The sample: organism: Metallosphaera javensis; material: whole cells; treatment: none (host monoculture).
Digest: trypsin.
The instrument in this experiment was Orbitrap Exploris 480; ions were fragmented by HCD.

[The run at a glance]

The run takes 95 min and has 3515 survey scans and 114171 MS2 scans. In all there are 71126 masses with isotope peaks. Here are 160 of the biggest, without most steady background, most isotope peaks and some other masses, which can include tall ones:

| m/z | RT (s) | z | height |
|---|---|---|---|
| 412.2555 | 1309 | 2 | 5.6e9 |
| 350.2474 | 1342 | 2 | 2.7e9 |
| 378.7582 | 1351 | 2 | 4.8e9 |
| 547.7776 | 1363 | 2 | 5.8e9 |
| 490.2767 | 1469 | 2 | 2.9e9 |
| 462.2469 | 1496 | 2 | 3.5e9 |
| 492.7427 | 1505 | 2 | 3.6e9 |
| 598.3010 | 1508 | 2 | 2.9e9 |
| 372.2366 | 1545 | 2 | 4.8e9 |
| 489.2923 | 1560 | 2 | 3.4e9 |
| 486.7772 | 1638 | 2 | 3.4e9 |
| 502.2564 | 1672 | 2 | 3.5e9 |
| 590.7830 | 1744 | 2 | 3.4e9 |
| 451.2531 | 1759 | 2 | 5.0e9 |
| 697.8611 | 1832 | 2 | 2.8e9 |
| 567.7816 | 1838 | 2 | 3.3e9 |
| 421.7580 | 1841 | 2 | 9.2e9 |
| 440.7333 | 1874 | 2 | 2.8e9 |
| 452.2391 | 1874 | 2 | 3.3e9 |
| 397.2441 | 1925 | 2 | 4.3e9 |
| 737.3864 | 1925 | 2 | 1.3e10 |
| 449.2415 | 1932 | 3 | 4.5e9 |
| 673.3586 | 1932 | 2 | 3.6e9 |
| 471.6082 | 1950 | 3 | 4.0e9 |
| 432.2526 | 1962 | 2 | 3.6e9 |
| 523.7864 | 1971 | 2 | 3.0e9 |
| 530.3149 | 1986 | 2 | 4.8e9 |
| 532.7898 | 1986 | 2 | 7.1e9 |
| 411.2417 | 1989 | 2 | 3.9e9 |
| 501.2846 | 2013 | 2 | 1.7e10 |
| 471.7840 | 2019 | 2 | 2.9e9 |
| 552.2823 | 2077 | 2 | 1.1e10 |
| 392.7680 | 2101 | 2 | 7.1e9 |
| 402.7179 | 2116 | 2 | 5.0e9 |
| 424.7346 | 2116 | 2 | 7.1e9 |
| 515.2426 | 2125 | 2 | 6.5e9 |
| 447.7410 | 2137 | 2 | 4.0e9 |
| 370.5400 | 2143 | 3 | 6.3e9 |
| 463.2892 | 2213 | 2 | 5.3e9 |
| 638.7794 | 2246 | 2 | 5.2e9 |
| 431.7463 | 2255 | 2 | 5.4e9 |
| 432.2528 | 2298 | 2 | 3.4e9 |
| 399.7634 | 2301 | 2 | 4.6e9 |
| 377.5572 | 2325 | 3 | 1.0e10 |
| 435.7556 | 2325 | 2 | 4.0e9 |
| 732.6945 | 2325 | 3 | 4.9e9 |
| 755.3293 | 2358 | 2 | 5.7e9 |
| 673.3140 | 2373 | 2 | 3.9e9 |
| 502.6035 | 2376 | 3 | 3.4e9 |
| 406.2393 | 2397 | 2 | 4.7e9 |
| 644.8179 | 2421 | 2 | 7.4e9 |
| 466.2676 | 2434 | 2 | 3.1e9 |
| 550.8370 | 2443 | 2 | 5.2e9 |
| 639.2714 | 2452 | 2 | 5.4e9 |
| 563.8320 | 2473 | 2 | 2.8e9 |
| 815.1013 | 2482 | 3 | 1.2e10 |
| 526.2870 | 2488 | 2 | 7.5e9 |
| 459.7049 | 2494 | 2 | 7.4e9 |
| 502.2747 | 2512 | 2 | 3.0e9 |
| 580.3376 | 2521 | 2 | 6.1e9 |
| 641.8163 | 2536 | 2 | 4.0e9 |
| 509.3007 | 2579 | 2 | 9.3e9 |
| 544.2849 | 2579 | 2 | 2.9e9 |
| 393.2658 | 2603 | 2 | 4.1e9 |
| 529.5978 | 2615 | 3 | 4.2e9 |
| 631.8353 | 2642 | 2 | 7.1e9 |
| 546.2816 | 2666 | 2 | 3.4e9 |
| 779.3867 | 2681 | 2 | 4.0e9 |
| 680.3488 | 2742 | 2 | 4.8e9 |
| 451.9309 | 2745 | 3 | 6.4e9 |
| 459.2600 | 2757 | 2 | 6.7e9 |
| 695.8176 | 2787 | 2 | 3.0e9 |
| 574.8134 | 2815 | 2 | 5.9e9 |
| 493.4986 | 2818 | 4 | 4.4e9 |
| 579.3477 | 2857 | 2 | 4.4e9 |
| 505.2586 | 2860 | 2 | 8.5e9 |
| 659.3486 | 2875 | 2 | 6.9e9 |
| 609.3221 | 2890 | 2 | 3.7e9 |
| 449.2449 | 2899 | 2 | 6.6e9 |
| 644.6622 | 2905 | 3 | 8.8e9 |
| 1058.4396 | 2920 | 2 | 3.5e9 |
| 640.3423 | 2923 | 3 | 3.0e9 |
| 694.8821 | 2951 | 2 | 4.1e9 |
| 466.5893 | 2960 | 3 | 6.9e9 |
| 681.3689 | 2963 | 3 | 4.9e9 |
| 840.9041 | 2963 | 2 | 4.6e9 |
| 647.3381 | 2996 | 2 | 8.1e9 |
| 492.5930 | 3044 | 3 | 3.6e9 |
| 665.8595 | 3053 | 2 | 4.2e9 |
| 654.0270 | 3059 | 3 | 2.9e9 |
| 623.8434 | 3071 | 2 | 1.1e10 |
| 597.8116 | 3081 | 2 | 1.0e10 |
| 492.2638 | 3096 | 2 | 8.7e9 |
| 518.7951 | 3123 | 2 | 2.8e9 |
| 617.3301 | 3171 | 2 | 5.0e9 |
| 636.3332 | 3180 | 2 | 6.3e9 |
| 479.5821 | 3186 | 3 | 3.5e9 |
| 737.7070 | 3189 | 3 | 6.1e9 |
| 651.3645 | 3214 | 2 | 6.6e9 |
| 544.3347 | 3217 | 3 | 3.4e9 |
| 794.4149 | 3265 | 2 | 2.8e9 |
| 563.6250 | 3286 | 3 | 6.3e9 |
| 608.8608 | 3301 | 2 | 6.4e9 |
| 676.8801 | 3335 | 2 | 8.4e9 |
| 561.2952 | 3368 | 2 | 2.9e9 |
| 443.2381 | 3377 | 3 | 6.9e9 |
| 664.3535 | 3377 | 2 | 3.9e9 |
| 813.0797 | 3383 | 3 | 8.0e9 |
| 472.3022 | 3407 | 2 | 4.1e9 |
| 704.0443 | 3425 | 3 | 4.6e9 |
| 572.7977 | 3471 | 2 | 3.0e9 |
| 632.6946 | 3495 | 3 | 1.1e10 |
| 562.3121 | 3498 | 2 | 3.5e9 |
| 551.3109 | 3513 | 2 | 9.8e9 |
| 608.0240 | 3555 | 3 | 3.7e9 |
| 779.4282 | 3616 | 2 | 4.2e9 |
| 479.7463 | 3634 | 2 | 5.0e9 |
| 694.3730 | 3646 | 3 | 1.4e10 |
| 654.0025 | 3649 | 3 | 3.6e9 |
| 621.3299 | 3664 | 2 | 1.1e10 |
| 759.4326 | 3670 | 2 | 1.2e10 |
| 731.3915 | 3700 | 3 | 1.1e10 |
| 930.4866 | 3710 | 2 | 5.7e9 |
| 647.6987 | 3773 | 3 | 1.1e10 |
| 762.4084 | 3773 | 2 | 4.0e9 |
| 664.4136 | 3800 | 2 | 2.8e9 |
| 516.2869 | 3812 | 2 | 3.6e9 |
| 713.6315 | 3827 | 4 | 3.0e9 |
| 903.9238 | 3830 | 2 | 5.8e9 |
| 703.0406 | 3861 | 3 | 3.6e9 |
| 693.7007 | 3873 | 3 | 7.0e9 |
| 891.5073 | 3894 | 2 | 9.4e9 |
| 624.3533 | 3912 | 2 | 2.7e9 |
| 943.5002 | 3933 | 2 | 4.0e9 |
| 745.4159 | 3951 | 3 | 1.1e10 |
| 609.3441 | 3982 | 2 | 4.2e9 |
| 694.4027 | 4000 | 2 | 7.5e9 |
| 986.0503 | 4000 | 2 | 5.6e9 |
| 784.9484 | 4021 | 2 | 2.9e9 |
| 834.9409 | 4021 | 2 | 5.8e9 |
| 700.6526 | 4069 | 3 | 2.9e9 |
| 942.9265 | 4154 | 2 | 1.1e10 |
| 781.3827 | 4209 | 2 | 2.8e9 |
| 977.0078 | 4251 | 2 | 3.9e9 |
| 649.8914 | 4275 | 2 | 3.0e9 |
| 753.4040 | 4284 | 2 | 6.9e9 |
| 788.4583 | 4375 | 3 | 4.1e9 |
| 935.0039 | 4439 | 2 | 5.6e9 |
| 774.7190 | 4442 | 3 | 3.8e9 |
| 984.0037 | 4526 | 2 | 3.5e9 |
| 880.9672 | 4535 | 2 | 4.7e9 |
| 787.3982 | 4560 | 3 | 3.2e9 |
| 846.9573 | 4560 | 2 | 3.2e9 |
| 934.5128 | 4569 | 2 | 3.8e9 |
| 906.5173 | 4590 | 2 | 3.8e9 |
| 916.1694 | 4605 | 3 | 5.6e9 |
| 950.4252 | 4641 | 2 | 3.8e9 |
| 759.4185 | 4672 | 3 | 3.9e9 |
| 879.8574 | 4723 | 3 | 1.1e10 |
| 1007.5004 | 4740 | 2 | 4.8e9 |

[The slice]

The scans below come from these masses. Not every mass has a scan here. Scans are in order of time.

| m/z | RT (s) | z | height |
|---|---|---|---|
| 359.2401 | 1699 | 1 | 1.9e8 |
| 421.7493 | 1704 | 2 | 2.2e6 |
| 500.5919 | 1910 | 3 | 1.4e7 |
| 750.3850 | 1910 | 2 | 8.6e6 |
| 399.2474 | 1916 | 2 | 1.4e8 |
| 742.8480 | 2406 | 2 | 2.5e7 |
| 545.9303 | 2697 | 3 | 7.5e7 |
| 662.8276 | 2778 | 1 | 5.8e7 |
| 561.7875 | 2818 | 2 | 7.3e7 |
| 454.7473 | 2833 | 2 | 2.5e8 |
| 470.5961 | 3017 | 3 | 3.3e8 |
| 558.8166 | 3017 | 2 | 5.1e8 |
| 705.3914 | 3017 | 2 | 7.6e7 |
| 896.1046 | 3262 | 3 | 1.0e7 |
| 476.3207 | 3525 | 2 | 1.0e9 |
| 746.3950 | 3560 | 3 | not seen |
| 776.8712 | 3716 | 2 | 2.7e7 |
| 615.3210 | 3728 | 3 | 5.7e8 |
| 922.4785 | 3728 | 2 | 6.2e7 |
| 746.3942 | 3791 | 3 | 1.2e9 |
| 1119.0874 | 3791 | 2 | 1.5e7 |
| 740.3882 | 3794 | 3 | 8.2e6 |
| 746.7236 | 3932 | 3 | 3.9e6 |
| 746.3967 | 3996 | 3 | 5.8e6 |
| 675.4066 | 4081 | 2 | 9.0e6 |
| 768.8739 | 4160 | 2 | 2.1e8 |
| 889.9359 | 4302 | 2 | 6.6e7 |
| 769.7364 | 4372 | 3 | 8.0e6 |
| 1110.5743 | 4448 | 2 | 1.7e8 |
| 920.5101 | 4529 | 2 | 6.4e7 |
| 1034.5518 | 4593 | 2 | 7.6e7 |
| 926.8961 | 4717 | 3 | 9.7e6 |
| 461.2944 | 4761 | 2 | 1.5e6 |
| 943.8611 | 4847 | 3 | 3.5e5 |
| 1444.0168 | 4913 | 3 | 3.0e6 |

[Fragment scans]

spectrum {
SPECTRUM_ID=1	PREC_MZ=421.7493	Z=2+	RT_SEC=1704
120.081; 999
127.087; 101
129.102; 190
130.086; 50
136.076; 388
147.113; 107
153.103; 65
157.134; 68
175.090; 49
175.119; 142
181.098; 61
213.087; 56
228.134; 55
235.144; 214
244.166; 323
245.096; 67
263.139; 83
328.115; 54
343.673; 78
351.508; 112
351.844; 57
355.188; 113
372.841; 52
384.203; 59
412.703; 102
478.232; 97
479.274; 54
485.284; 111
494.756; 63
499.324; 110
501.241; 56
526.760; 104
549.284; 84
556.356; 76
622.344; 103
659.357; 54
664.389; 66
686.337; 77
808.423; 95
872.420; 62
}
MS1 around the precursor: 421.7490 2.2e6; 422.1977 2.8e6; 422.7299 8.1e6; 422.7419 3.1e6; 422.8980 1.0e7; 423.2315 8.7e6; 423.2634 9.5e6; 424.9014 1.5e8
Proposed peptides:
1. [Acetyl]-MIGKPVR (prob. 40%)
2. GGIRVDPK via the M+1 peak (prob. 5%)
3. something unlisted (prob. 55%)
Explained peaks (best match):
175.119	y1 +R
556.356	y5

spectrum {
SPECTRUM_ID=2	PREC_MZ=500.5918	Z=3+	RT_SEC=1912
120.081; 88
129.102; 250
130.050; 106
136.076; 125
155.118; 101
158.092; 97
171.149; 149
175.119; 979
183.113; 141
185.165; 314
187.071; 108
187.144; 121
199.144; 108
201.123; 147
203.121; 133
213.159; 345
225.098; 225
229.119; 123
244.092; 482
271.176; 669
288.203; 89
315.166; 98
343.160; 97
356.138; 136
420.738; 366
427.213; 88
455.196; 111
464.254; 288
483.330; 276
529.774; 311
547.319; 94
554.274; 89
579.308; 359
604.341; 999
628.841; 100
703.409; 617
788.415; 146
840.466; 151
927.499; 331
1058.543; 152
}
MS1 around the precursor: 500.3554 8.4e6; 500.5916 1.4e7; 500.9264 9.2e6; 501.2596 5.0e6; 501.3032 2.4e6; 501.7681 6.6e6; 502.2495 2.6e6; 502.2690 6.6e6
Proposed peptides:
1. GGEVVMSHVGSVSVR (prob. 99%)
Explained peaks:
175.119	y1 +R
547.319	y5
604.341	y6 +G
703.409	y7 +V
840.466	y8 +H
420.738	y8++
927.499	y9 +S
464.254	y9++
1058.543	y10 +M
529.774	y10++
579.308	y11++ +V
628.841	y12++ +V
244.092	b3 +GGE
343.160	b4 +V
158.092	y1-NH3
315.166	a4
171.149	int. VV-CO
187.071	int. GE
199.144	int. VV
201.123	int. EV-CO
225.098	int. SH
229.119	int. EV
356.138	int. MSH

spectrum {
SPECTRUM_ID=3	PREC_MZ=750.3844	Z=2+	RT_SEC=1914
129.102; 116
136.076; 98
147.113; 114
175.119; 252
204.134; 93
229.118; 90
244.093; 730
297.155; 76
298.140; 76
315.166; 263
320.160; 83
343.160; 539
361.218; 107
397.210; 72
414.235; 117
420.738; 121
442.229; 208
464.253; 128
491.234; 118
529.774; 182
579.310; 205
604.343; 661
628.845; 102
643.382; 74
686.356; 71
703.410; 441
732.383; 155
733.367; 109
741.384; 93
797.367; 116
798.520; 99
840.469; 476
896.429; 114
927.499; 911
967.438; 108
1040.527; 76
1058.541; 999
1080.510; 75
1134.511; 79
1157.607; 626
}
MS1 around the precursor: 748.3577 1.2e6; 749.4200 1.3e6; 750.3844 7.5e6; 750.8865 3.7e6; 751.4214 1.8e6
The same neutral mass as scan 2, at another charge and at about the same time. Shared peaks include that scan's y8, y8++, y9, y9++, y10, y10++, y11++ and y12++.
Proposed peptides:
1. GGEVVMSHVGSVSVR (prob. 99%)
Explained peaks:
175.119	y1 +R
361.218	y3 +SV
604.343	y6 +GSV
703.410	y7 +V
840.469	y8 +H
420.738	y8++
927.499	y9 +S
464.253	y9++
1058.541	y10 +M
529.774	y10++
1157.607	y11 +V
579.310	y11++
628.845	y12++ +V
244.093	b3 +GGE
343.160	b4 +V
442.229	b5 +V
797.367	b8 +MSH
896.429	b9 +V
1040.527	y10-H2O
315.166	a4
414.235	a5
741.384	parent-H2O++
229.118	int. EV

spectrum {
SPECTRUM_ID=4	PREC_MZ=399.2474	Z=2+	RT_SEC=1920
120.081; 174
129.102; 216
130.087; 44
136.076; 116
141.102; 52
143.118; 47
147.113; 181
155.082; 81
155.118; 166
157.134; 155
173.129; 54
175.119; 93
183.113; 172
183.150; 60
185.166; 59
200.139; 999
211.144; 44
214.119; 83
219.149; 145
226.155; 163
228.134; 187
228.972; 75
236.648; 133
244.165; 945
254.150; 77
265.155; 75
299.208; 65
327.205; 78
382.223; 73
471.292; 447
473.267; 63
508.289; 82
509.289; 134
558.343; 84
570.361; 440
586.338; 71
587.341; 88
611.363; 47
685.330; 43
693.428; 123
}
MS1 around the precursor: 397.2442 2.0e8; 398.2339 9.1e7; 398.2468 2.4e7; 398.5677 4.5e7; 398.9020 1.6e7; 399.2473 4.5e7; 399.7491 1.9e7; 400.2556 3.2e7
Proposed peptides:
1. NLVGGLPK (prob. 60%)
2. something unlisted (prob. 40%)
Explained peaks:
147.113	y1 +K
244.165	y2 +P
471.292	y5 +GGL
570.361	y6 +V
228.134	b2 +NL
327.205	b3 +V
129.102	y1-H2O
130.087	y1-NH3
226.155	y2-H2O
200.139	a2
299.208	a3
183.150	int. LP-CO
211.144	int. LP
214.119	int. VGG

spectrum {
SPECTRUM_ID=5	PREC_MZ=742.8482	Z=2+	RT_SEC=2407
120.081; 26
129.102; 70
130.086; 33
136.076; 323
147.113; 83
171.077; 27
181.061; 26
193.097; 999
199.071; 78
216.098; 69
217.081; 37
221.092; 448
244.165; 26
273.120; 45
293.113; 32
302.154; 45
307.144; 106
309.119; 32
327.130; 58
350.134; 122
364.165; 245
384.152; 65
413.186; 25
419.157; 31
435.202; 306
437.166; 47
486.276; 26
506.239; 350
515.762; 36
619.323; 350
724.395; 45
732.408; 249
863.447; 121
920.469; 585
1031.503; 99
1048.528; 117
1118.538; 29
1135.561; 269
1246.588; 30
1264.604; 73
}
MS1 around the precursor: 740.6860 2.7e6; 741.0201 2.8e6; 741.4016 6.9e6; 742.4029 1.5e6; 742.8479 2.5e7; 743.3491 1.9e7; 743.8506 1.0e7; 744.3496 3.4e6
Proposed peptides:
1. GYESQGMILAAGC[Carbamidomethyl]K (prob. 99%)
Explained peaks:
147.113	y1 +K
307.144	y2 +C[Carbamidomethyl]
364.165	y3 +G
435.202	y4 +A
506.239	y5 +A
619.323	y6 +L
732.408	y7 +I
863.447	y8 +M
920.469	y9 +G
1048.528	y10 +Q
1135.561	y11 +S
1264.604	y12 +E
221.092	b2 +GY
350.134	b3 +E
437.166	b4 +S
129.102	y1-H2O
130.086	y1-NH3
1031.503	y10-NH3
1118.538	y11-NH3
1246.588	y12-H2O
419.157	b4-H2O
193.097	a2
199.071	int. ES-H2O
216.098	int. SQ
217.081	int. ES
273.120	int. SQG
293.113	int. YE
302.154	int. GMI
136.076	immonium Y

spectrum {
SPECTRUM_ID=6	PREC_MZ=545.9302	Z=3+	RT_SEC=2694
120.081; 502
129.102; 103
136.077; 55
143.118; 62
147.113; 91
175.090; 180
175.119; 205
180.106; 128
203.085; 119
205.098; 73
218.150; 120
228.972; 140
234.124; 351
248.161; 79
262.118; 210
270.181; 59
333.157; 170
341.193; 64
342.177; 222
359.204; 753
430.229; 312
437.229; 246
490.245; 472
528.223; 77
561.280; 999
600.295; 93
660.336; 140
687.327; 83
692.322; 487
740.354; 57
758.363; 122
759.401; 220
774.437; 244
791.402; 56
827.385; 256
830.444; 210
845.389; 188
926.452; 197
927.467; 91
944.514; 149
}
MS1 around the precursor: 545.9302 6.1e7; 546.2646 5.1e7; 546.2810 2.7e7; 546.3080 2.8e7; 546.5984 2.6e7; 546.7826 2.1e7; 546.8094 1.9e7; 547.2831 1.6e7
Proposed peptides:
1. LWHYSASVMAMPSR (prob. 99%)
Explained peaks:
175.119	y1 +R
359.204	y3 +PS
180.106	y3++
490.245	y4 +M
561.280	y5 +A
692.322	y6 +M
437.229	b3 +LWH
600.295	b4 +Y
687.327	b5 +S
758.363	b6 +A
845.389	b7 +S
341.193	y3-H2O
342.177	y3-NH3
740.354	b6-H2O
827.385	b7-H2O
926.452	b8-H2O
175.090	int. MA-CO
203.085	int. MA
136.077	immonium Y

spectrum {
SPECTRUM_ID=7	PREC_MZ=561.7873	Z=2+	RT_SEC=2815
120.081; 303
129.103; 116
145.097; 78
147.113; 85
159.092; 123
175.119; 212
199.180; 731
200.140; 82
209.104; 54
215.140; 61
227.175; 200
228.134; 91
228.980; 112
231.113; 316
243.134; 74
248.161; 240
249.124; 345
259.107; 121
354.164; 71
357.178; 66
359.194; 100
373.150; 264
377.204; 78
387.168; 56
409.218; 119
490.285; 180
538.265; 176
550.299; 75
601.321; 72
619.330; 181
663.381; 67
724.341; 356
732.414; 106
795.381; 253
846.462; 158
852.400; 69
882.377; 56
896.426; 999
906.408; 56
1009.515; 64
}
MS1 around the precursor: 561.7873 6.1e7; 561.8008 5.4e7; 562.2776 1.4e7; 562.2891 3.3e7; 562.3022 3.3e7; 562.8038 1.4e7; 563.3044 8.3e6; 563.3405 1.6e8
Proposed peptides:
1. EFNLELETK (prob. 99%)
Explained peaks:
147.113	y1 +K
248.161	y2 +T
377.204	y3 +E
490.285	y4 +L
619.330	y5 +E
732.414	y6 +L
846.462	y7 +N
129.103	y1-H2O
359.194	y3-H2O
601.321	y5-H2O
259.107	b2-H2O
373.150	b3-H2O
249.124	a2
357.178	int. NLE
120.081	immonium F

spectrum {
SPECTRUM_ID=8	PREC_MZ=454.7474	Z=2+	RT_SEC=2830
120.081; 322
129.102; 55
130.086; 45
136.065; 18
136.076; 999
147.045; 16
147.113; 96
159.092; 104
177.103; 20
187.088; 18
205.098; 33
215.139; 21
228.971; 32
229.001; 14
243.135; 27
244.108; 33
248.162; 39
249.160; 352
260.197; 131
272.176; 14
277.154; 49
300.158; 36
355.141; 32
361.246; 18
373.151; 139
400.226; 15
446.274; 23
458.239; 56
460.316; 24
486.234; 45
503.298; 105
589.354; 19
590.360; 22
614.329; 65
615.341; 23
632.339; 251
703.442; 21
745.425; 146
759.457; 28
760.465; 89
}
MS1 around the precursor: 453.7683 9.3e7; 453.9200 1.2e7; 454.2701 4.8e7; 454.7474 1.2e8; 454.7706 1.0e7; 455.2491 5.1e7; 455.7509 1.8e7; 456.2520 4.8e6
Proposed peptides:
1. YLEGWIK (prob. 99%)
Explained peaks:
147.113	y1 +K
260.197	y2 +I
446.274	y3 +W
503.298	y4 +G
632.339	y5 +E
745.425	y6 +L
277.154	b2 +YL
129.102	y1-H2O
130.086	y1-NH3
614.329	y5-H2O
249.160	a2
215.139	int. LE-CO
243.135	int. LE
244.108	int. GW
300.158	int. LEG
355.141	int. EGW-H2O
373.151	int. EGW
486.234	int. LEGW
136.076	immonium Y
159.092	immonium W

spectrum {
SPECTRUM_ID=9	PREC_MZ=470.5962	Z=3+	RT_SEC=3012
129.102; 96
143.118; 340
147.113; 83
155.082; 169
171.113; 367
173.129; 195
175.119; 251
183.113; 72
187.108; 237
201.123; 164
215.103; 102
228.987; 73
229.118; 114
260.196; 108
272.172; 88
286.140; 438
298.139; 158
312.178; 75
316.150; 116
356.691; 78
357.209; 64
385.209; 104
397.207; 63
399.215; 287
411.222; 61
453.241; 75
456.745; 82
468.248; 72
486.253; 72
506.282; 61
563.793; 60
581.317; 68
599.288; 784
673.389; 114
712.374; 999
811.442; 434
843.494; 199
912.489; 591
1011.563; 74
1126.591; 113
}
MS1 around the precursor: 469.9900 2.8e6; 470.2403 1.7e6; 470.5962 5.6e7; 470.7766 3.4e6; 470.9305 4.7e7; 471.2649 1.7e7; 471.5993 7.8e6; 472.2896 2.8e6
Proposed peptides:
1. LGLDVTVLEASHR (prob. 99%)
Explained peaks:
175.119	y1 +R
312.178	y2 +H
399.215	y3 +S
599.288	y5 +EA
712.374	y6 +L
356.691	y6++
811.442	y7 +V
912.489	y8 +T
456.745	y8++
506.282	y9++ +V
1126.591	y10 +D
563.793	y10++
171.113	b2 +LG
1011.563	b10
143.118	a2
173.129	int. VT-CO
183.113	int. VT-H2O
187.108	int. DV-CO
201.123	int. VT
215.103	int. DV
229.118	int. LD
286.140	int. GLD
298.139	int. DVT-H2O
316.150	int. DVT
385.209	int. GLDV

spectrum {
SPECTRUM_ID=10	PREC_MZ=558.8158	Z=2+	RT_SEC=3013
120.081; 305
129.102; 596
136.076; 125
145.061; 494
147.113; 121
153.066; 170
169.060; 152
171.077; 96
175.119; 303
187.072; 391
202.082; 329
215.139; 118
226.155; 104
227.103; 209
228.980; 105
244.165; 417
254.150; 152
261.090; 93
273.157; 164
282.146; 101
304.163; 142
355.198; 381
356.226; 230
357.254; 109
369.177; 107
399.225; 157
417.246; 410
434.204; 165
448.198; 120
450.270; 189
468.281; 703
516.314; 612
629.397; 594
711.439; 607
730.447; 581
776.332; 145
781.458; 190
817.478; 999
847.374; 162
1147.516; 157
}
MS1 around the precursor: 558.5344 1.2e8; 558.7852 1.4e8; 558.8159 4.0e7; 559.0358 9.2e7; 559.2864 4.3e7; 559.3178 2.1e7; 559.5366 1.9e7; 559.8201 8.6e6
Proposed peptides:
1. EGLSTIVLER (prob. 99%)
Explained peaks:
175.119	y1 +R
304.163	y2 +E
417.246	y3 +L
516.314	y4 +V
629.397	y5 +I
730.447	y6 +T
817.478	y7 +S
187.072	b2 +EG
169.060	b2-H2O
282.146	b3-H2O
369.177	b4-H2O

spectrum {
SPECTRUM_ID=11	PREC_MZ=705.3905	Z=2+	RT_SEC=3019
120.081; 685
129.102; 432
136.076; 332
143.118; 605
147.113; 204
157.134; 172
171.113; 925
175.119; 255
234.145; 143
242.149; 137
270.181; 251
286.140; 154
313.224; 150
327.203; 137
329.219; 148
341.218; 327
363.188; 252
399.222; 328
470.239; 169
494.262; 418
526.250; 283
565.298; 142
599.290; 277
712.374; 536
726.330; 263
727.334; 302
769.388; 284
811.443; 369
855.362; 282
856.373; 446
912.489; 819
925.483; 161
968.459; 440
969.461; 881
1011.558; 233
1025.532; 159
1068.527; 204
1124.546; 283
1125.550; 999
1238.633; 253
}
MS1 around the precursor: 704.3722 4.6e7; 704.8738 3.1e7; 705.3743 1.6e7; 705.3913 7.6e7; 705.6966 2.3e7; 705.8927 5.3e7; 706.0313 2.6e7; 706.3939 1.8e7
Same neutral mass as scan 9, at another charge and at about the same time. The peaks in common include scan 9's b2, y1, y5, y6, y7 and y8.
Proposed peptides:
1. LGLDVTVLEASHR (prob. 99%)
Explained peaks:
175.119	y1 +R
599.290	y5
712.374	y6 +L
811.443	y7 +V
912.489	y8 +T
171.113	b2 +LG
399.222	b4 +LD
143.118	a2
286.140	int. GLD

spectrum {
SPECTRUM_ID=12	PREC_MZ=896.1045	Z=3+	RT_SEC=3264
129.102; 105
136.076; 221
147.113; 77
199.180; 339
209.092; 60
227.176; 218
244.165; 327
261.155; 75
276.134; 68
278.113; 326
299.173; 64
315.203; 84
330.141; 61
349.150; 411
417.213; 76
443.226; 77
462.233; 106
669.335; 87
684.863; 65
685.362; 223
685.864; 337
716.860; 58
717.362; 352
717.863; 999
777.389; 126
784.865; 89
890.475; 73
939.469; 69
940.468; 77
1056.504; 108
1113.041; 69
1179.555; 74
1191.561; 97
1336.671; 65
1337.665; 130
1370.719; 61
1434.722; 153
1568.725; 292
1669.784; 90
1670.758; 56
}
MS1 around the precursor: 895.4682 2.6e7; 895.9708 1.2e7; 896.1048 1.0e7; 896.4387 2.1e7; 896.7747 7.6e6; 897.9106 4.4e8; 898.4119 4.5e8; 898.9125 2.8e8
Proposed peptides:
1. YNALITGGNITPEYAKDDFNVENK (prob. 90%)
Explained peaks:
147.113	y1 +K
261.155	y2 +N
1179.555	y10
1568.725	y13 +PEY
784.865	y13++
1669.784	y14 +T
1056.504	y19++
1113.041	y20++ +I
278.113	b2 +YN
349.150	b3 +A
462.233	b4 +L
129.102	y1-H2O
299.173	int. NAL
330.141	int. TGGN
136.076	immonium Y

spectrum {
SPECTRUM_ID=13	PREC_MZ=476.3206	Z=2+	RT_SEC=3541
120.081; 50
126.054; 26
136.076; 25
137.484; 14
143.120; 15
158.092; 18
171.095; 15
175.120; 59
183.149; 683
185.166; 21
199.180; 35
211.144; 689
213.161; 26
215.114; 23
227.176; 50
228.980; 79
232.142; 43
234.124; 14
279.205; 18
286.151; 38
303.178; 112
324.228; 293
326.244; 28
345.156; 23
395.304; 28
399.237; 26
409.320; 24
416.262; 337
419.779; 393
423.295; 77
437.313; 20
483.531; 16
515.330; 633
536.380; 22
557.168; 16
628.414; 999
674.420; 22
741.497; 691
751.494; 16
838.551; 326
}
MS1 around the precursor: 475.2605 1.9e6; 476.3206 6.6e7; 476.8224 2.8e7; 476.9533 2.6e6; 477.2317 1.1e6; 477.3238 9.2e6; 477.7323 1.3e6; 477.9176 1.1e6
Proposed peptides:
1. IPLLVLAGR (prob. 90%)
2. IPLLVIAGR (prob. 10%)
Explained peaks (best match):
175.120	y1 +R
232.142	y2 +G
303.178	y3 +A
416.262	y4 +L
515.330	y5 +V
628.414	y6 +L
741.497	y7 +L
838.551	y8 +P
419.779	y8++
211.144	b2 +IP
324.228	b3 +L
437.313	b4 +L
536.380	b5 +V
158.092	y1-NH3
215.114	y2-NH3
286.151	y3-NH3
399.237	y4-NH3
183.149	a2
409.320	a4
185.166	int. LV-CO
199.180	int. LL-CO
213.161	int. LV
227.176	int. LL
326.244	int. LLV
423.295	int. PLLV

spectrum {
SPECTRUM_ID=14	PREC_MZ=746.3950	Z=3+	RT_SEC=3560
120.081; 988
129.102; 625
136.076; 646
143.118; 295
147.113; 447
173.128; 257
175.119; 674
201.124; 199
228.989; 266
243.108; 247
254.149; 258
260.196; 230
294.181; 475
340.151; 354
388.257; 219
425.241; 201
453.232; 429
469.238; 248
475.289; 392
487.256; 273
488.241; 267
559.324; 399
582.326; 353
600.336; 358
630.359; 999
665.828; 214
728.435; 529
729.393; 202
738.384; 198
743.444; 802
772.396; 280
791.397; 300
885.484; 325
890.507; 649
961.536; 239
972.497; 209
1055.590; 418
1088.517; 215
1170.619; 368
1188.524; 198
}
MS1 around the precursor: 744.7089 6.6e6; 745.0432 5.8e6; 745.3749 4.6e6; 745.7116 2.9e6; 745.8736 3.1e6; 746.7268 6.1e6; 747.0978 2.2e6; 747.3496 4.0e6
Proposed peptides:
1. QNVDLHTPSLNQFIAAEAIR (prob. 90%)
Explained peaks:
175.119	y1 +R
559.324	y5
630.359	y6 +A
743.444	y7 +I
890.507	y8 +F
243.108	b2 +QN
453.232	b8++
1088.517	b10-NH3
665.828	b12-NH3++
120.081	immonium F

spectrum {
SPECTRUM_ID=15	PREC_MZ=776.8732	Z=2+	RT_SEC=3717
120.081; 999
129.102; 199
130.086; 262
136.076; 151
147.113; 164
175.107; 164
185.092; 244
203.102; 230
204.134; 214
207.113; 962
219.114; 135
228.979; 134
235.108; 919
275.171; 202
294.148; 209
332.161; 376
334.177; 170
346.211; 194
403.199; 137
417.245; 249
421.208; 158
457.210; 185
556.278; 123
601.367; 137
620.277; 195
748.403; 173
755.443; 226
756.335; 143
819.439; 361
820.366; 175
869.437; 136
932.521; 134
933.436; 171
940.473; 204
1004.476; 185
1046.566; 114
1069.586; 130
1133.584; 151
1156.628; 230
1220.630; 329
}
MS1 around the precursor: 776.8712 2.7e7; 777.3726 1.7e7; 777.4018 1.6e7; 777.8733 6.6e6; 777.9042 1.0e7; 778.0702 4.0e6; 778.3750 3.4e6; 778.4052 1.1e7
Proposed peptides:
1. TTFAQALAEYYM[Oxidation]K (prob. 99%)
Explained peaks:
147.113	y1 +K
294.148	y2 +M[Oxidation]
457.210	y3 +Y
620.277	y4 +Y
820.366	y6 +AE
933.436	y7 +L
1004.476	y8 +A
203.102	b2 +TT
421.208	b4 +FA
129.102	y1-H2O
130.086	y1-NH3
556.278	y4-CH4SO
869.437	y7-CH4SO
940.473	y8-CH4SO
185.092	b2-H2O
332.161	b3-H2O
403.199	b4-H2O
175.107	a2
219.114	int. FA
120.081	immonium F
136.076	immonium Y
Likely co-fragmented peptide: SFVSSNLAM[Oxidation]ALAAAGK (2+, m/z 777.41): y2 204.134, b2 235.108, y3 275.171, b3 334.177, y4 346.211, y5 417.245, y7 601.367, y8 748.403, y9 819.439, y10 932.521, y11 1046.566, y13 1220.630

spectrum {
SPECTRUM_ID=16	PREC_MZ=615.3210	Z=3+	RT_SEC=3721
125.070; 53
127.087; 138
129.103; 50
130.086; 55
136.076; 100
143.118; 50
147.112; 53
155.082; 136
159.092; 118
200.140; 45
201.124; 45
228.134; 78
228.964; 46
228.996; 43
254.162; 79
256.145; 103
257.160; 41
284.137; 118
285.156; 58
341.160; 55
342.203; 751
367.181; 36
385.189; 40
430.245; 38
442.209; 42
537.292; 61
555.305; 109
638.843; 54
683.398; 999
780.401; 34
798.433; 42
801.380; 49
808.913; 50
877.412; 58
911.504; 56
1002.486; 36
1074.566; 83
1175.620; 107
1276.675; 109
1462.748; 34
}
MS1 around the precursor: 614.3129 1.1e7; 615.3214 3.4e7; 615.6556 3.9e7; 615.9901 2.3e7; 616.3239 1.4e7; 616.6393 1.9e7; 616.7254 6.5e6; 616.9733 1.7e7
Proposed peptides:
1. GGIGPWTTYIDPRPWK (prob. 99%)
Explained peaks:
147.112	y1 +K
430.245	y3 +PW
683.398	y5 +PR
342.203	y5++
798.433	y6 +D
911.504	y7 +I
1074.566	y8 +Y
1175.620	y9 +T
1276.675	y10 +T
638.843	y10++
1462.748	y11 +W
780.401	y12++ +P
808.913	y13++ +G
228.134	b3 +GGI
285.156	b4 +G
129.103	y1-H2O
130.086	y1-NH3
200.140	a3
257.160	a4
127.087	int. GP-CO
155.082	int. GP
254.162	int. PR
256.145	int. PW-CO
284.137	int. PW
341.160	int. GPW
385.189	int. PWT
442.209	int. GPWT
537.292	int. PRPW
136.076	immonium Y
159.092	immonium W

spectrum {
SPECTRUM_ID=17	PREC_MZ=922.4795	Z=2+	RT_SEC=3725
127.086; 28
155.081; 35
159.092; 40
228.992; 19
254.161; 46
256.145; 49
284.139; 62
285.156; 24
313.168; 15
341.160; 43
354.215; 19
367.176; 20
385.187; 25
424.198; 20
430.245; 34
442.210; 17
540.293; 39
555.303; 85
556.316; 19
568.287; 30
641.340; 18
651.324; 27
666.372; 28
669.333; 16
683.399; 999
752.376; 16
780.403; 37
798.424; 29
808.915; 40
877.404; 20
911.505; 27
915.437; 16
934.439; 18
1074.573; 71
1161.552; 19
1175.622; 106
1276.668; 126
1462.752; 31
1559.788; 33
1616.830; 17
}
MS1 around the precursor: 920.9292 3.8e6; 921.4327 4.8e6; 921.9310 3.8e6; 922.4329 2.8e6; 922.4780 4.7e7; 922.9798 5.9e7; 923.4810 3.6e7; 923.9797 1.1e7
The same neutral mass as scan 16, at another charge and at about the same time. Shared peaks include that scan's y6, y7, y8, y9, y10, y11, y12++ and y13++.
Proposed peptides:
1. GGIGPWTTYIDPRPWK (prob. 99%)
Explained peaks:
430.245	y3 +PWK
683.399	y5 +PR
798.424	y6 +D
911.505	y7 +I
1074.573	y8 +Y
1175.622	y9 +T
1276.668	y10 +T
1462.752	y11 +W
1559.788	y12 +P
780.403	y12++
1616.830	y13 +G
808.915	y13++
285.156	b4
568.287	b6 +PW
669.333	b7 +T
1161.552	b11
666.372	y5-NH3
651.324	b7-H2O
752.376	b8-H2O
915.437	b9-H2O
540.293	a6
641.340	a7
127.086	int. GP-CO
155.081	int. GP
254.161	int. PR
256.145	int. PW-CO
284.139	int. PW
341.160	int. GPW
367.176	int. PWT-H2O
385.187	int. PWT
442.210	int. GPWT
159.092	immonium W

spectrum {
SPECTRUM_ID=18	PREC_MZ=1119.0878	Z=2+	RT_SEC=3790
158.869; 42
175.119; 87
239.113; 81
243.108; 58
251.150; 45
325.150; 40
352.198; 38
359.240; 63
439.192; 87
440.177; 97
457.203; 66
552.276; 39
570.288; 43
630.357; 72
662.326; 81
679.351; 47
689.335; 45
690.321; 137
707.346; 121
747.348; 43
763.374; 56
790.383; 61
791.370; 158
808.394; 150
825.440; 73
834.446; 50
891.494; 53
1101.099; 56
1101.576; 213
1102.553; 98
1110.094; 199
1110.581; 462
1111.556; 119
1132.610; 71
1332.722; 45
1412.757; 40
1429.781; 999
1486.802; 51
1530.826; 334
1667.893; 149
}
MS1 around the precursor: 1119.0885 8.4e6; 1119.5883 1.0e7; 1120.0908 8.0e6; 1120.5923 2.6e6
Same neutral mass as scan 14, in a different charge state, but 4 min later. Shared peaks include scan 14's b2, y1 and y6.
Proposed peptides:
1. QNVDLHTPSLNQFIAAEAIR (prob. 99%)
Explained peaks:
175.119	y1 +R
359.240	y3 +AI
630.357	y6 +AAE
1132.610	y10
1332.722	y12 +SL
1429.781	y13 +P
1530.826	y14 +T
1667.893	y15 +H
834.446	y15++
243.108	b2 +QN
457.203	b4 +VD
570.288	b5 +L
707.346	b6 +H
808.394	b7 +T
1412.757	y13-NH3
825.440	y15-H2O++
325.150	b3-NH3
439.192	b4-H2O
440.177	b4-NH3
552.276	b5-H2O
689.335	b6-H2O
690.321	b6-NH3
790.383	b7-H2O
791.370	b7-NH3
679.351	a6
1110.581	parent-NH3++
239.113	int. HT
251.150	int. LH
352.198	int. LHT

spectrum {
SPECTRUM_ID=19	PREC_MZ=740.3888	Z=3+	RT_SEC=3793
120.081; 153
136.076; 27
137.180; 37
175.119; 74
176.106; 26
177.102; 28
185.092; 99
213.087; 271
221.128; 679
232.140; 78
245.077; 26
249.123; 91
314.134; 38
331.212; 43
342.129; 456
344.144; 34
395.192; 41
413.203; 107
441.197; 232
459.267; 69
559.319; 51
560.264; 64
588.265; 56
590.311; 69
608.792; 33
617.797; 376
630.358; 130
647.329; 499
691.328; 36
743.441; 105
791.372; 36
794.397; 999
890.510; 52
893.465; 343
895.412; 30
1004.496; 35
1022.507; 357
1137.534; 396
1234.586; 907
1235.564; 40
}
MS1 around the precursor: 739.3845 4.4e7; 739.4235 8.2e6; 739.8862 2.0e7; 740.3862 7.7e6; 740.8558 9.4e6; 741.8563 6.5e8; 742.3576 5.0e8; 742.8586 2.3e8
Proposed peptides:
1. QNVDLHTPS[Dehydrated]LNQFIAAEAIR (prob. 25%)
2. QNVDLHT[Dehydrated]PSLNQFIAAEAIR (prob. 5%)
3. something unlisted (prob. 70%)
Explained peaks (best match):
175.119	y1 +R
559.319	y5
630.358	y6 +A
743.441	y7 +I
890.510	y8 +F
791.372	b7-NH3
120.081	immonium F

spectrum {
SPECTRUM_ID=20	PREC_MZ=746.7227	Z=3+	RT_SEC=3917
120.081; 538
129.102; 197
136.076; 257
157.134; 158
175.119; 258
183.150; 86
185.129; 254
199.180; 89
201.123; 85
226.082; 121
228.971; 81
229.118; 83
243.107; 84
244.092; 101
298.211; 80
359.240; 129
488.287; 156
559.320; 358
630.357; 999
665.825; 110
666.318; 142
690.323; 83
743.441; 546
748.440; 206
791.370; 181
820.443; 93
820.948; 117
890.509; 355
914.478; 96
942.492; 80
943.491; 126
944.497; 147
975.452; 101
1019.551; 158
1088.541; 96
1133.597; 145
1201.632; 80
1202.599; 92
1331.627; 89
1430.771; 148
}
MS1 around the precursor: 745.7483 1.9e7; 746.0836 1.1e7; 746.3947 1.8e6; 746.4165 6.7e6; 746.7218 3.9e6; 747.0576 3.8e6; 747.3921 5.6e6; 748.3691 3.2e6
Compared with scan 14, this peptide measures about 0.98 Da heavier. Shared peaks include that scan's b2, y1, y5, y6, y7 and y8.
Proposed peptides:
1. QNVDLHTPSLNQ[Deamidated]FIAAEAIR (prob. 95%)
Explained peaks:
175.119	y1 +R
359.240	y3 +AI
488.287	y4 +E
559.320	y5 +A
630.357	y6 +A
743.441	y7 +I
890.509	y8 +F
1019.551	y9 +Q[Deamidated]
1133.597	y10 +N
1430.771	y13 +PSL
243.107	b2 +QN
226.082	b2-NH3
690.323	b6-NH3
791.370	b7-NH3
975.452	b9-NH3
1088.541	b10-NH3
1331.627	b12-NH3
665.825	b12-H2O++
666.318	b12-NH3++
157.134	int. IA-CO
185.129	int. IA
201.123	int. SL
229.118	int. DL
244.092	int. NQ[Deamidated]
120.081	immonium F

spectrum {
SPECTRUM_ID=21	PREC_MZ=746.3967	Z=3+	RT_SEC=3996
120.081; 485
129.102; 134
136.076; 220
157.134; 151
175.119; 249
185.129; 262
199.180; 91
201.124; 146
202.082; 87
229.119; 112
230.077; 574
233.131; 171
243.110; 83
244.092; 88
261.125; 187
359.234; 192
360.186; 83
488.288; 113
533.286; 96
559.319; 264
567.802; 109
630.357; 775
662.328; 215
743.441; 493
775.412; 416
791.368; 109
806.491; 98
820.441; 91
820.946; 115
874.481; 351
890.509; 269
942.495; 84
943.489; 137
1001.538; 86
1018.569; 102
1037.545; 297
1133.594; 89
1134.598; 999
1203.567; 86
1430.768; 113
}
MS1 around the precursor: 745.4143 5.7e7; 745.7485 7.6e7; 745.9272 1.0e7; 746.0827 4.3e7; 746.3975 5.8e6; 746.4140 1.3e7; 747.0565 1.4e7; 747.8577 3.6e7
Same precursor as scan 14, but 7 min later. Recurring here: scan 14's b2, y1, y5, y6, y7 and y8.
Proposed peptides:
1. QNVDLHTPSLNQFIAAEAIR (prob. 90%)
Explained peaks:
175.119	y1 +R
488.288	y4 +EAI
559.319	y5 +A
630.357	y6 +A
743.441	y7 +I
890.509	y8 +F
1018.569	y9 +Q
243.110	b2 +QN
1001.538	y9-NH3
791.368	b7-NH3
120.081	immonium F

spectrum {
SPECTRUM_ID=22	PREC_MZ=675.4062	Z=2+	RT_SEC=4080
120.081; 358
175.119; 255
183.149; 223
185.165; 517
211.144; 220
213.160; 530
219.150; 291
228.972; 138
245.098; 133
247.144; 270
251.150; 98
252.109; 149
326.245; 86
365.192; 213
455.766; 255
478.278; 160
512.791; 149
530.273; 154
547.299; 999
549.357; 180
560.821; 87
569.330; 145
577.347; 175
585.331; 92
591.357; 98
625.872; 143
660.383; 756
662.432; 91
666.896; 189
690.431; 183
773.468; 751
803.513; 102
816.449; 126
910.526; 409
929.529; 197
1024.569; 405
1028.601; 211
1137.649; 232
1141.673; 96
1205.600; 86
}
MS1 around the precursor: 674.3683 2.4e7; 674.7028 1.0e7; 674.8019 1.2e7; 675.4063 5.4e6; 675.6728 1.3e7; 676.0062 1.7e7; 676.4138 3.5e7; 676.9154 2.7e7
Proposed peptides:
1. VLLNHLLPFQR (prob. 99%)
Explained peaks:
175.119	y1 +R
547.299	y4 +PFQ
660.383	y5 +L
773.468	y6 +L
910.526	y7 +H
455.766	y7++
1024.569	y8 +N
512.791	y8++
1137.649	y9 +L
569.330	y9++
625.872	y10++ +L
213.160	b2 +VL
326.245	b3 +L
577.347	b5 +NH
690.431	b6 +L
803.513	b7 +L
530.273	y4-NH3
560.821	y9-NH3++
185.165	a2
662.432	a6
666.896	parent-NH3++
183.149	int. LP-CO
211.144	int. LP
251.150	int. HL
252.109	int. NH
365.192	int. LNH
478.278	int. LLNH
120.081	immonium F

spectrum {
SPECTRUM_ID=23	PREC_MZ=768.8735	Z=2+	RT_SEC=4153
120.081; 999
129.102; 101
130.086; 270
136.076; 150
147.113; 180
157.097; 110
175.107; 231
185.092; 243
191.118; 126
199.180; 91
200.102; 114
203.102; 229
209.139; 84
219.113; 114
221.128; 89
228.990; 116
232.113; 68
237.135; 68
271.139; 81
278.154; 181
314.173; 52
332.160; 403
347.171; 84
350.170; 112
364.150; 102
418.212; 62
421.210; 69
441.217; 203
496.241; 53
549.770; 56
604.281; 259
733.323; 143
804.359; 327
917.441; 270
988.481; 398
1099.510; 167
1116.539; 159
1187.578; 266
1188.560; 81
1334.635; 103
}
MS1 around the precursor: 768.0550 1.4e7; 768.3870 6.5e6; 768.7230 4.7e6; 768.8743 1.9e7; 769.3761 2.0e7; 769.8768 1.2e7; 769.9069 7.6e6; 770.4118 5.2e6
Relative to scan 15, the neutral mass is about 16.00 Da lighter. Shared peaks include scan 15's b2, b4 and y1. Shifted by that mass: scan 15's y2 to 278.154, y3 to 441.217, y4 to 604.281, y6 to 804.359, y7 to 917.441.
Proposed peptides:
1. TTFAQALAEYYMK (prob. 99%)
Explained peaks:
147.113	y1 +K
278.154	y2 +M
441.217	y3 +Y
604.281	y4 +Y
733.323	y5 +E
804.359	y6 +A
917.441	y7 +L
988.481	y8 +A
1116.539	y9 +Q
1187.578	y10 +A
1334.635	y11 +F
203.102	b2 +TT
350.170	b3 +F
421.210	b4 +A
129.102	y1-H2O
130.086	y1-NH3
1099.510	y9-NH3
549.770	y9-H2O++
185.092	b2-H2O
332.160	b3-H2O
175.107	a2
191.118	int. FA-CO
200.102	int. AQ
219.113	int. FA
271.139	int. AQA
314.173	int. LAE
347.171	int. FAQ
364.150	int. AEY
418.212	int. FAQA
120.081	immonium F
136.076	immonium Y

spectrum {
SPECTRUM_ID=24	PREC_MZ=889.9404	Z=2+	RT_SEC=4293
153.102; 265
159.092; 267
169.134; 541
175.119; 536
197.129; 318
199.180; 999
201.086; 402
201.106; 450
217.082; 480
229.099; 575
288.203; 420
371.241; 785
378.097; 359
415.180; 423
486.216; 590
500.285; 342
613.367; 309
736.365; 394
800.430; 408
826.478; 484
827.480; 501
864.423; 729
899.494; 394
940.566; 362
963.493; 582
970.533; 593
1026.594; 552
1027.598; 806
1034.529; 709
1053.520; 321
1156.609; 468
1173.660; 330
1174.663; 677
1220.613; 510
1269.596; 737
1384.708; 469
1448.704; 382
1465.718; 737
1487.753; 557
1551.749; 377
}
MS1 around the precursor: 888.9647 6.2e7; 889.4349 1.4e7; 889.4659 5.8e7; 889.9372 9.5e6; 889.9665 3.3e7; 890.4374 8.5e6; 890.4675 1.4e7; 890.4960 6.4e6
Proposed peptides:
1. AEIPVSESYELASDLR (prob. 85%)
2. something unlisted (prob. 15%)
Explained peaks:
175.119	y1 +R
288.203	y2 +L
1053.520	y9
1269.596	y11 +SE
1465.718	y13 +PV
201.086	b2 +AE

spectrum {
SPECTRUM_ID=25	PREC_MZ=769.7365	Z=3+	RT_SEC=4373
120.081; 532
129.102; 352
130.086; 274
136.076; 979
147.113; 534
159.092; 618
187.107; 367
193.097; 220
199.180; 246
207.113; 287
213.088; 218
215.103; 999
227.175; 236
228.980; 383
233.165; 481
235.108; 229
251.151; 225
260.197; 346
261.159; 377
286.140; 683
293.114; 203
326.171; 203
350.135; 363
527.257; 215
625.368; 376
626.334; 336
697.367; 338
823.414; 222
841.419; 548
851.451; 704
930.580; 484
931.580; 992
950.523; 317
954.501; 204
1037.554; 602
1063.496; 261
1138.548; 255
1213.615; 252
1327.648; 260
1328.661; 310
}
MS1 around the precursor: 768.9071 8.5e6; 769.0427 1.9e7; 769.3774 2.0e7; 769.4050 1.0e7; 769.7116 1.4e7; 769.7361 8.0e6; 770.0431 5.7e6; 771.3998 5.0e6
Proposed peptides:
1. HLFEVASGIDSLSVGEYEILK via the M+1 peak (prob. 99%)
Explained peaks:
147.113	y1 +K
260.197	y2 +L
851.451	y7
950.523	y8 +V
1037.554	y9 +S
251.151	b2 +HL
527.257	b4 +FE
626.334	b5 +V
697.367	b6 +A
841.419	b8 +SG
954.501	b9 +I
129.102	y1-H2O
130.086	y1-NH3
823.414	b8-H2O
1138.548	b11-H2O
187.107	int. SV
199.180	int. IL-CO
227.175	int. IL
233.165	int. LF-CO
261.159	int. LF
286.140	int. GID
293.114	int. EY
350.135	int. GEY
120.081	immonium F
136.076	immonium Y

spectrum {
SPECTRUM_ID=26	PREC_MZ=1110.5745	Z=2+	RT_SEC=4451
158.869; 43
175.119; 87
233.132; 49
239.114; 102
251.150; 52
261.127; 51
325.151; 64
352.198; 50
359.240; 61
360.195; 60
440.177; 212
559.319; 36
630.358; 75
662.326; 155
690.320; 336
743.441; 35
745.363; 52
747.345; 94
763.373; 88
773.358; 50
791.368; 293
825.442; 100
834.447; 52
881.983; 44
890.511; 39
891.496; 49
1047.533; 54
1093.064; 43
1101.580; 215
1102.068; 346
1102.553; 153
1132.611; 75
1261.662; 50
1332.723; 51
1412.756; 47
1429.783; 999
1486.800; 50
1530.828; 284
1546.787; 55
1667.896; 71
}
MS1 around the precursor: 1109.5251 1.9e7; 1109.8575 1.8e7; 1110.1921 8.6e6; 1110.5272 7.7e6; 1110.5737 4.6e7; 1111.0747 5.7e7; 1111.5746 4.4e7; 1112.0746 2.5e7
Against scan 18, the neutral mass is about 17.03 Da lighter. The peaks in common include that scan's y3, y6, y10, y12, y13, y14, y15 and y15++. Moved by the same mass: scan 18's b4 to 440.177, b6 to 690.320, b7 to 791.368.
Proposed peptides:
1. [Gln->pyro-Glu]-QNVDLHTPSLNQFIAAEAIR (prob. 99%)
Explained peaks:
175.119	y1 +R
359.240	y3 +AI
559.319	y5 +AE
630.358	y6 +A
743.441	y7 +I
890.511	y8 +F
1132.611	y10 +NQ
1332.723	y12 +SL
1429.783	y13 +P
1530.828	y14 +T
1667.896	y15 +H
834.447	y15++
325.151	b3 +[Gln->pyro-Glu]-QNV
440.177	b4 +D
690.320	b6 +LH
791.368	b7 +T
1412.756	y13-NH3
825.442	y15-H2O++
881.983	y16-H2O++
773.358	b7-H2O
662.326	a6
763.373	a7
1102.068	parent-NH3++
239.114	int. HT
251.150	int. LH
352.198	int. LHT
Likely co-fragmented peptide: M[Oxidation]LVDSLGDITITNDGATILDK (2+, m/z 1111.07): b2 261.127, b3 360.195, y10 1047.533, y12 1261.662, y15 1546.787

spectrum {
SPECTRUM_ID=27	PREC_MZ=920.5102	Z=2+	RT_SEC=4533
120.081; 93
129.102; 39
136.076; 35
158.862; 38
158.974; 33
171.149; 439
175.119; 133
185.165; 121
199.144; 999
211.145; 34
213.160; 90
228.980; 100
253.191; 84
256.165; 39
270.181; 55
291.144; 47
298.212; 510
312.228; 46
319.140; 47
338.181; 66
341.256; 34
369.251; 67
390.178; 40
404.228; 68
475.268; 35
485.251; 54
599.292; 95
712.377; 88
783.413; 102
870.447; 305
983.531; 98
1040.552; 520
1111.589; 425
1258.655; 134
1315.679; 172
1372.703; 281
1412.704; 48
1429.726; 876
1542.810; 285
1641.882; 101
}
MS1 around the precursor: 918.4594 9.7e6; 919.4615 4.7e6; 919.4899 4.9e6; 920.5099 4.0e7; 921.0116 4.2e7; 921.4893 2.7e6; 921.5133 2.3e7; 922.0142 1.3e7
Proposed peptides:
1. VVVLGGGFAGLSALNFYR (prob. 99%)
Explained peaks:
175.119	y1 +R
338.181	y2 +Y
485.251	y3 +F
599.292	y4 +N
712.377	y5 +L
783.413	y6 +A
870.447	y7 +S
983.531	y8 +L
1040.552	y9 +G
1111.589	y10 +A
1258.655	y11 +F
1315.679	y12 +G
1372.703	y13 +G
1429.726	y14 +G
1542.810	y15 +L
1641.882	y16 +V
199.144	b2 +VV
298.212	b3 +V
1412.704	y14-NH3
171.149	a2
185.165	int. VL-CO
213.160	int. VL
270.181	int. VLG
312.228	int. VVL
319.140	int. GGGF
369.251	int. VVLG
120.081	immonium F
136.076	immonium Y

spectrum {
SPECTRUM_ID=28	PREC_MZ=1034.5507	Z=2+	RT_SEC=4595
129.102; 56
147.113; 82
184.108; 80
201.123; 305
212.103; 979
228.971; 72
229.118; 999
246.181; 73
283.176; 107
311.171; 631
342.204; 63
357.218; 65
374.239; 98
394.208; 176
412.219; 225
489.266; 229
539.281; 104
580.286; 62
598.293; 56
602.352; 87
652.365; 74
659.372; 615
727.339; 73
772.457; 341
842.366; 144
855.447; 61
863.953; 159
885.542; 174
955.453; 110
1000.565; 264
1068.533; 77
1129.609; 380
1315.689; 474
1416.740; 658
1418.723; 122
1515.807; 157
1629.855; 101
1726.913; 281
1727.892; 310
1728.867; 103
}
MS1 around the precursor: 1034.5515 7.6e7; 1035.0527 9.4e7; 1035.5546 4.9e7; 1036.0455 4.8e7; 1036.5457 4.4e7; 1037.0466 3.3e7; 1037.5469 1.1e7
Proposed peptides:
1. VEIPNVTWEDIIGLDQVK (prob. 99%)
Explained peaks:
147.113	y1 +K
246.181	y2 +V
374.239	y3 +Q
489.266	y4 +D
602.352	y5 +L
659.372	y6 +G
772.457	y7 +I
885.542	y8 +I
1000.565	y9 +D
1129.609	y10 +E
1315.689	y11 +W
1416.740	y12 +T
1515.807	y13 +V
1629.855	y14 +N
1726.913	y15 +P
863.953	y15++
229.118	b2 +VE
342.204	b3 +I
652.365	b6 +PNV
1068.533	b9 +TWE
129.102	y1-H2O
855.447	y15-NH3++
201.123	a2
184.108	int. PN-CO
212.103	int. PN
311.171	int. PNV
412.219	int. PNVT
727.339	int. PNVTWE

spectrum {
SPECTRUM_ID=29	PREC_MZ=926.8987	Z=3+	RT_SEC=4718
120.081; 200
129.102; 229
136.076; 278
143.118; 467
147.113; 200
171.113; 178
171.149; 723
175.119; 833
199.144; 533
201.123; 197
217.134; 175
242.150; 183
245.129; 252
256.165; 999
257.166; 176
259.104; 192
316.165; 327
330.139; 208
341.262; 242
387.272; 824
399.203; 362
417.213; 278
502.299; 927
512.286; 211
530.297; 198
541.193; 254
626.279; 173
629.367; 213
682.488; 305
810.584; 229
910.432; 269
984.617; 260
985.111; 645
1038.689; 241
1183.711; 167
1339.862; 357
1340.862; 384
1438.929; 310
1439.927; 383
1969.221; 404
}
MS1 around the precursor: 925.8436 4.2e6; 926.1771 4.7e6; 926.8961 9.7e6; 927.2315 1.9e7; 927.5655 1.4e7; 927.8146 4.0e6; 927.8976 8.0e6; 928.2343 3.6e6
Proposed peptides:
1. IVGIASN[Deamidated]GIPFATIVATILDKPLIIVK via the M+1 peak (prob. 60%)
2. something unlisted (prob. 40%)
Explained peaks:
147.113	y1 +K
682.488	y6
810.584	y7 +K
1038.689	y9 +LD
129.102	y1-H2O
120.081	immonium F

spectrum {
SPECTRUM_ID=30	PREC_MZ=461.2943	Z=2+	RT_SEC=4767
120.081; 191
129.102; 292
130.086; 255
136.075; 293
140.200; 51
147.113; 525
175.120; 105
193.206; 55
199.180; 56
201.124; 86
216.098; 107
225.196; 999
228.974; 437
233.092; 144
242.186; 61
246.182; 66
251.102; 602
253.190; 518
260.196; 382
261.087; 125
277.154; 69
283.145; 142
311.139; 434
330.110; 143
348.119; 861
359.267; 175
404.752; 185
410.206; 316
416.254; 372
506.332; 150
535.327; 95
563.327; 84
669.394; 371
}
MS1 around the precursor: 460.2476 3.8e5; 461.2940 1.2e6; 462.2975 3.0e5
Proposed peptides: none found

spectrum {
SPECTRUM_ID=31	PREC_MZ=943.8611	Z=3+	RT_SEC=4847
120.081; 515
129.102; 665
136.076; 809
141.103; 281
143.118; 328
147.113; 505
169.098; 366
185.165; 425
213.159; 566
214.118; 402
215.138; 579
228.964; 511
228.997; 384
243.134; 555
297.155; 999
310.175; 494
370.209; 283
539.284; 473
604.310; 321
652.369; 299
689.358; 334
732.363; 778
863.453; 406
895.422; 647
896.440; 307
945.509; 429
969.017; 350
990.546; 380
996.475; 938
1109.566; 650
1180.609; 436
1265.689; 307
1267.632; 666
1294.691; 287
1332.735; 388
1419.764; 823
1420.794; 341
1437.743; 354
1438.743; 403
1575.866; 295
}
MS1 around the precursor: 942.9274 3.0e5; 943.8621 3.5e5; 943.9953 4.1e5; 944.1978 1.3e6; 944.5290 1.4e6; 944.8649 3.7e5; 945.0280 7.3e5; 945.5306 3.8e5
Proposed peptides:
1. QKLDIPGMVLLLAGLSAITYGASDVAGR (prob. 90%)
Explained peaks:
604.310	y6
732.363	y8 +GA
895.422	y9 +Y
996.475	y10 +T
1109.566	y11 +I
1180.609	y12 +A
1267.632	y13 +S
1437.743	y15 +GL
120.081	b2-H2O++
136.076	immonium Y
1438.743	y15 iso1

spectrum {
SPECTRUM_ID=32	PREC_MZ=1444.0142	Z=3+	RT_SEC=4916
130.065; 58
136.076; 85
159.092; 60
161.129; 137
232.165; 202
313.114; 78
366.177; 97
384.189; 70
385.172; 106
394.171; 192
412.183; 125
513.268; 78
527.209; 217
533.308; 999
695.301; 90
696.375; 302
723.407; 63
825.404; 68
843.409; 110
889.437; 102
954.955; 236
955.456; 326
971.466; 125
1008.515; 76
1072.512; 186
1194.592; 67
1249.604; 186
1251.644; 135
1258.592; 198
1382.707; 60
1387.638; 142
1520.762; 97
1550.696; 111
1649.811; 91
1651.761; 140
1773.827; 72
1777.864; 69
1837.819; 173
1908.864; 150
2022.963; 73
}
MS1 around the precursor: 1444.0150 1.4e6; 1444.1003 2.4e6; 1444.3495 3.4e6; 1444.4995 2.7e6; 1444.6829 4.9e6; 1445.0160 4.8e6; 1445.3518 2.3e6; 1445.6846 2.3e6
Proposed peptides: no peptide assigned

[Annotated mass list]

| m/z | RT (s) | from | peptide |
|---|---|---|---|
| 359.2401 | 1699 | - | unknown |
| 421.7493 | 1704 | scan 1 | [Acetyl]-MIGKPVR (only a guess) |
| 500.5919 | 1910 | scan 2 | GGEVVMSHVGSVSVR |
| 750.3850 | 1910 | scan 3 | GGEVVMSHVGSVSVR |
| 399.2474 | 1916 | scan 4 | NLVGGLPK (uncertain) |
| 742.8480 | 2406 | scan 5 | GYESQGMILAAGC[Carbamidomethyl]K |
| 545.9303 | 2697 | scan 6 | LWHYSASVMAMPSR |
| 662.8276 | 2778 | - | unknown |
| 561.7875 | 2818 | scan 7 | EFNLELETK |
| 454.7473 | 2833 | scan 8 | YLEGWIK |
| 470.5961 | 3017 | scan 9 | LGLDVTVLEASHR |
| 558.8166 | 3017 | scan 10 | EGLSTIVLER |
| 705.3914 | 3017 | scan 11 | LGLDVTVLEASHR |
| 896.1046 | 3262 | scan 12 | YNALITGGNITPEYAKDDFNVENK |
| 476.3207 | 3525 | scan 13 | IPLLVLAGR |
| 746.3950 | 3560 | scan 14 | QNVDLHTPSLNQFIAAEAIR |
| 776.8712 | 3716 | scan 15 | TTFAQALAEYYM[Oxidation]K |
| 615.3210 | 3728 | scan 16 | GGIGPWTTYIDPRPWK |
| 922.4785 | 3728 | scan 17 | GGIGPWTTYIDPRPWK |
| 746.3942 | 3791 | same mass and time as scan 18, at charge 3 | QNVDLHTPSLNQFIAAEAIR |
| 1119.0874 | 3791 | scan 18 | QNVDLHTPSLNQFIAAEAIR |
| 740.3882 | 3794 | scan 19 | QNVDLHTPS[Dehydrated]LNQFIAAEAIR (only a guess) |
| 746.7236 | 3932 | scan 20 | QNVDLHTPSLNQ[Deamidated]FIAAEAIR |
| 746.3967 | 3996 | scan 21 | QNVDLHTPSLNQFIAAEAIR |
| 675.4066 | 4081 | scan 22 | VLLNHLLPFQR |
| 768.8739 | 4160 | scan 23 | TTFAQALAEYYMK |
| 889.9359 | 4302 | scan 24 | AEIPVSESYELASDLR |
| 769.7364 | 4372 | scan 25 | HLFEVASGIDSLSVGEYEILK via the M+1 peak |
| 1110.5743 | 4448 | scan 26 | [Gln->pyro-Glu]-QNVDLHTPSLNQFIAAEAIR |
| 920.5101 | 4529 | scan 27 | VVVLGGGFAGLSALNFYR |
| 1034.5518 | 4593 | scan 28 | VEIPNVTWEDIIGLDQVK |
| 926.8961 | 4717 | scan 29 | IVGIASN[Deamidated]GIPFATIVATILDKPLIIVK via the M+1 peak (uncertain) |
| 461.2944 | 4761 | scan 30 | unknown |
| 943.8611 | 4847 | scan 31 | QKLDIPGMVLLLAGLSAITYGASDVAGR |
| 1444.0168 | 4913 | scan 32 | unknown |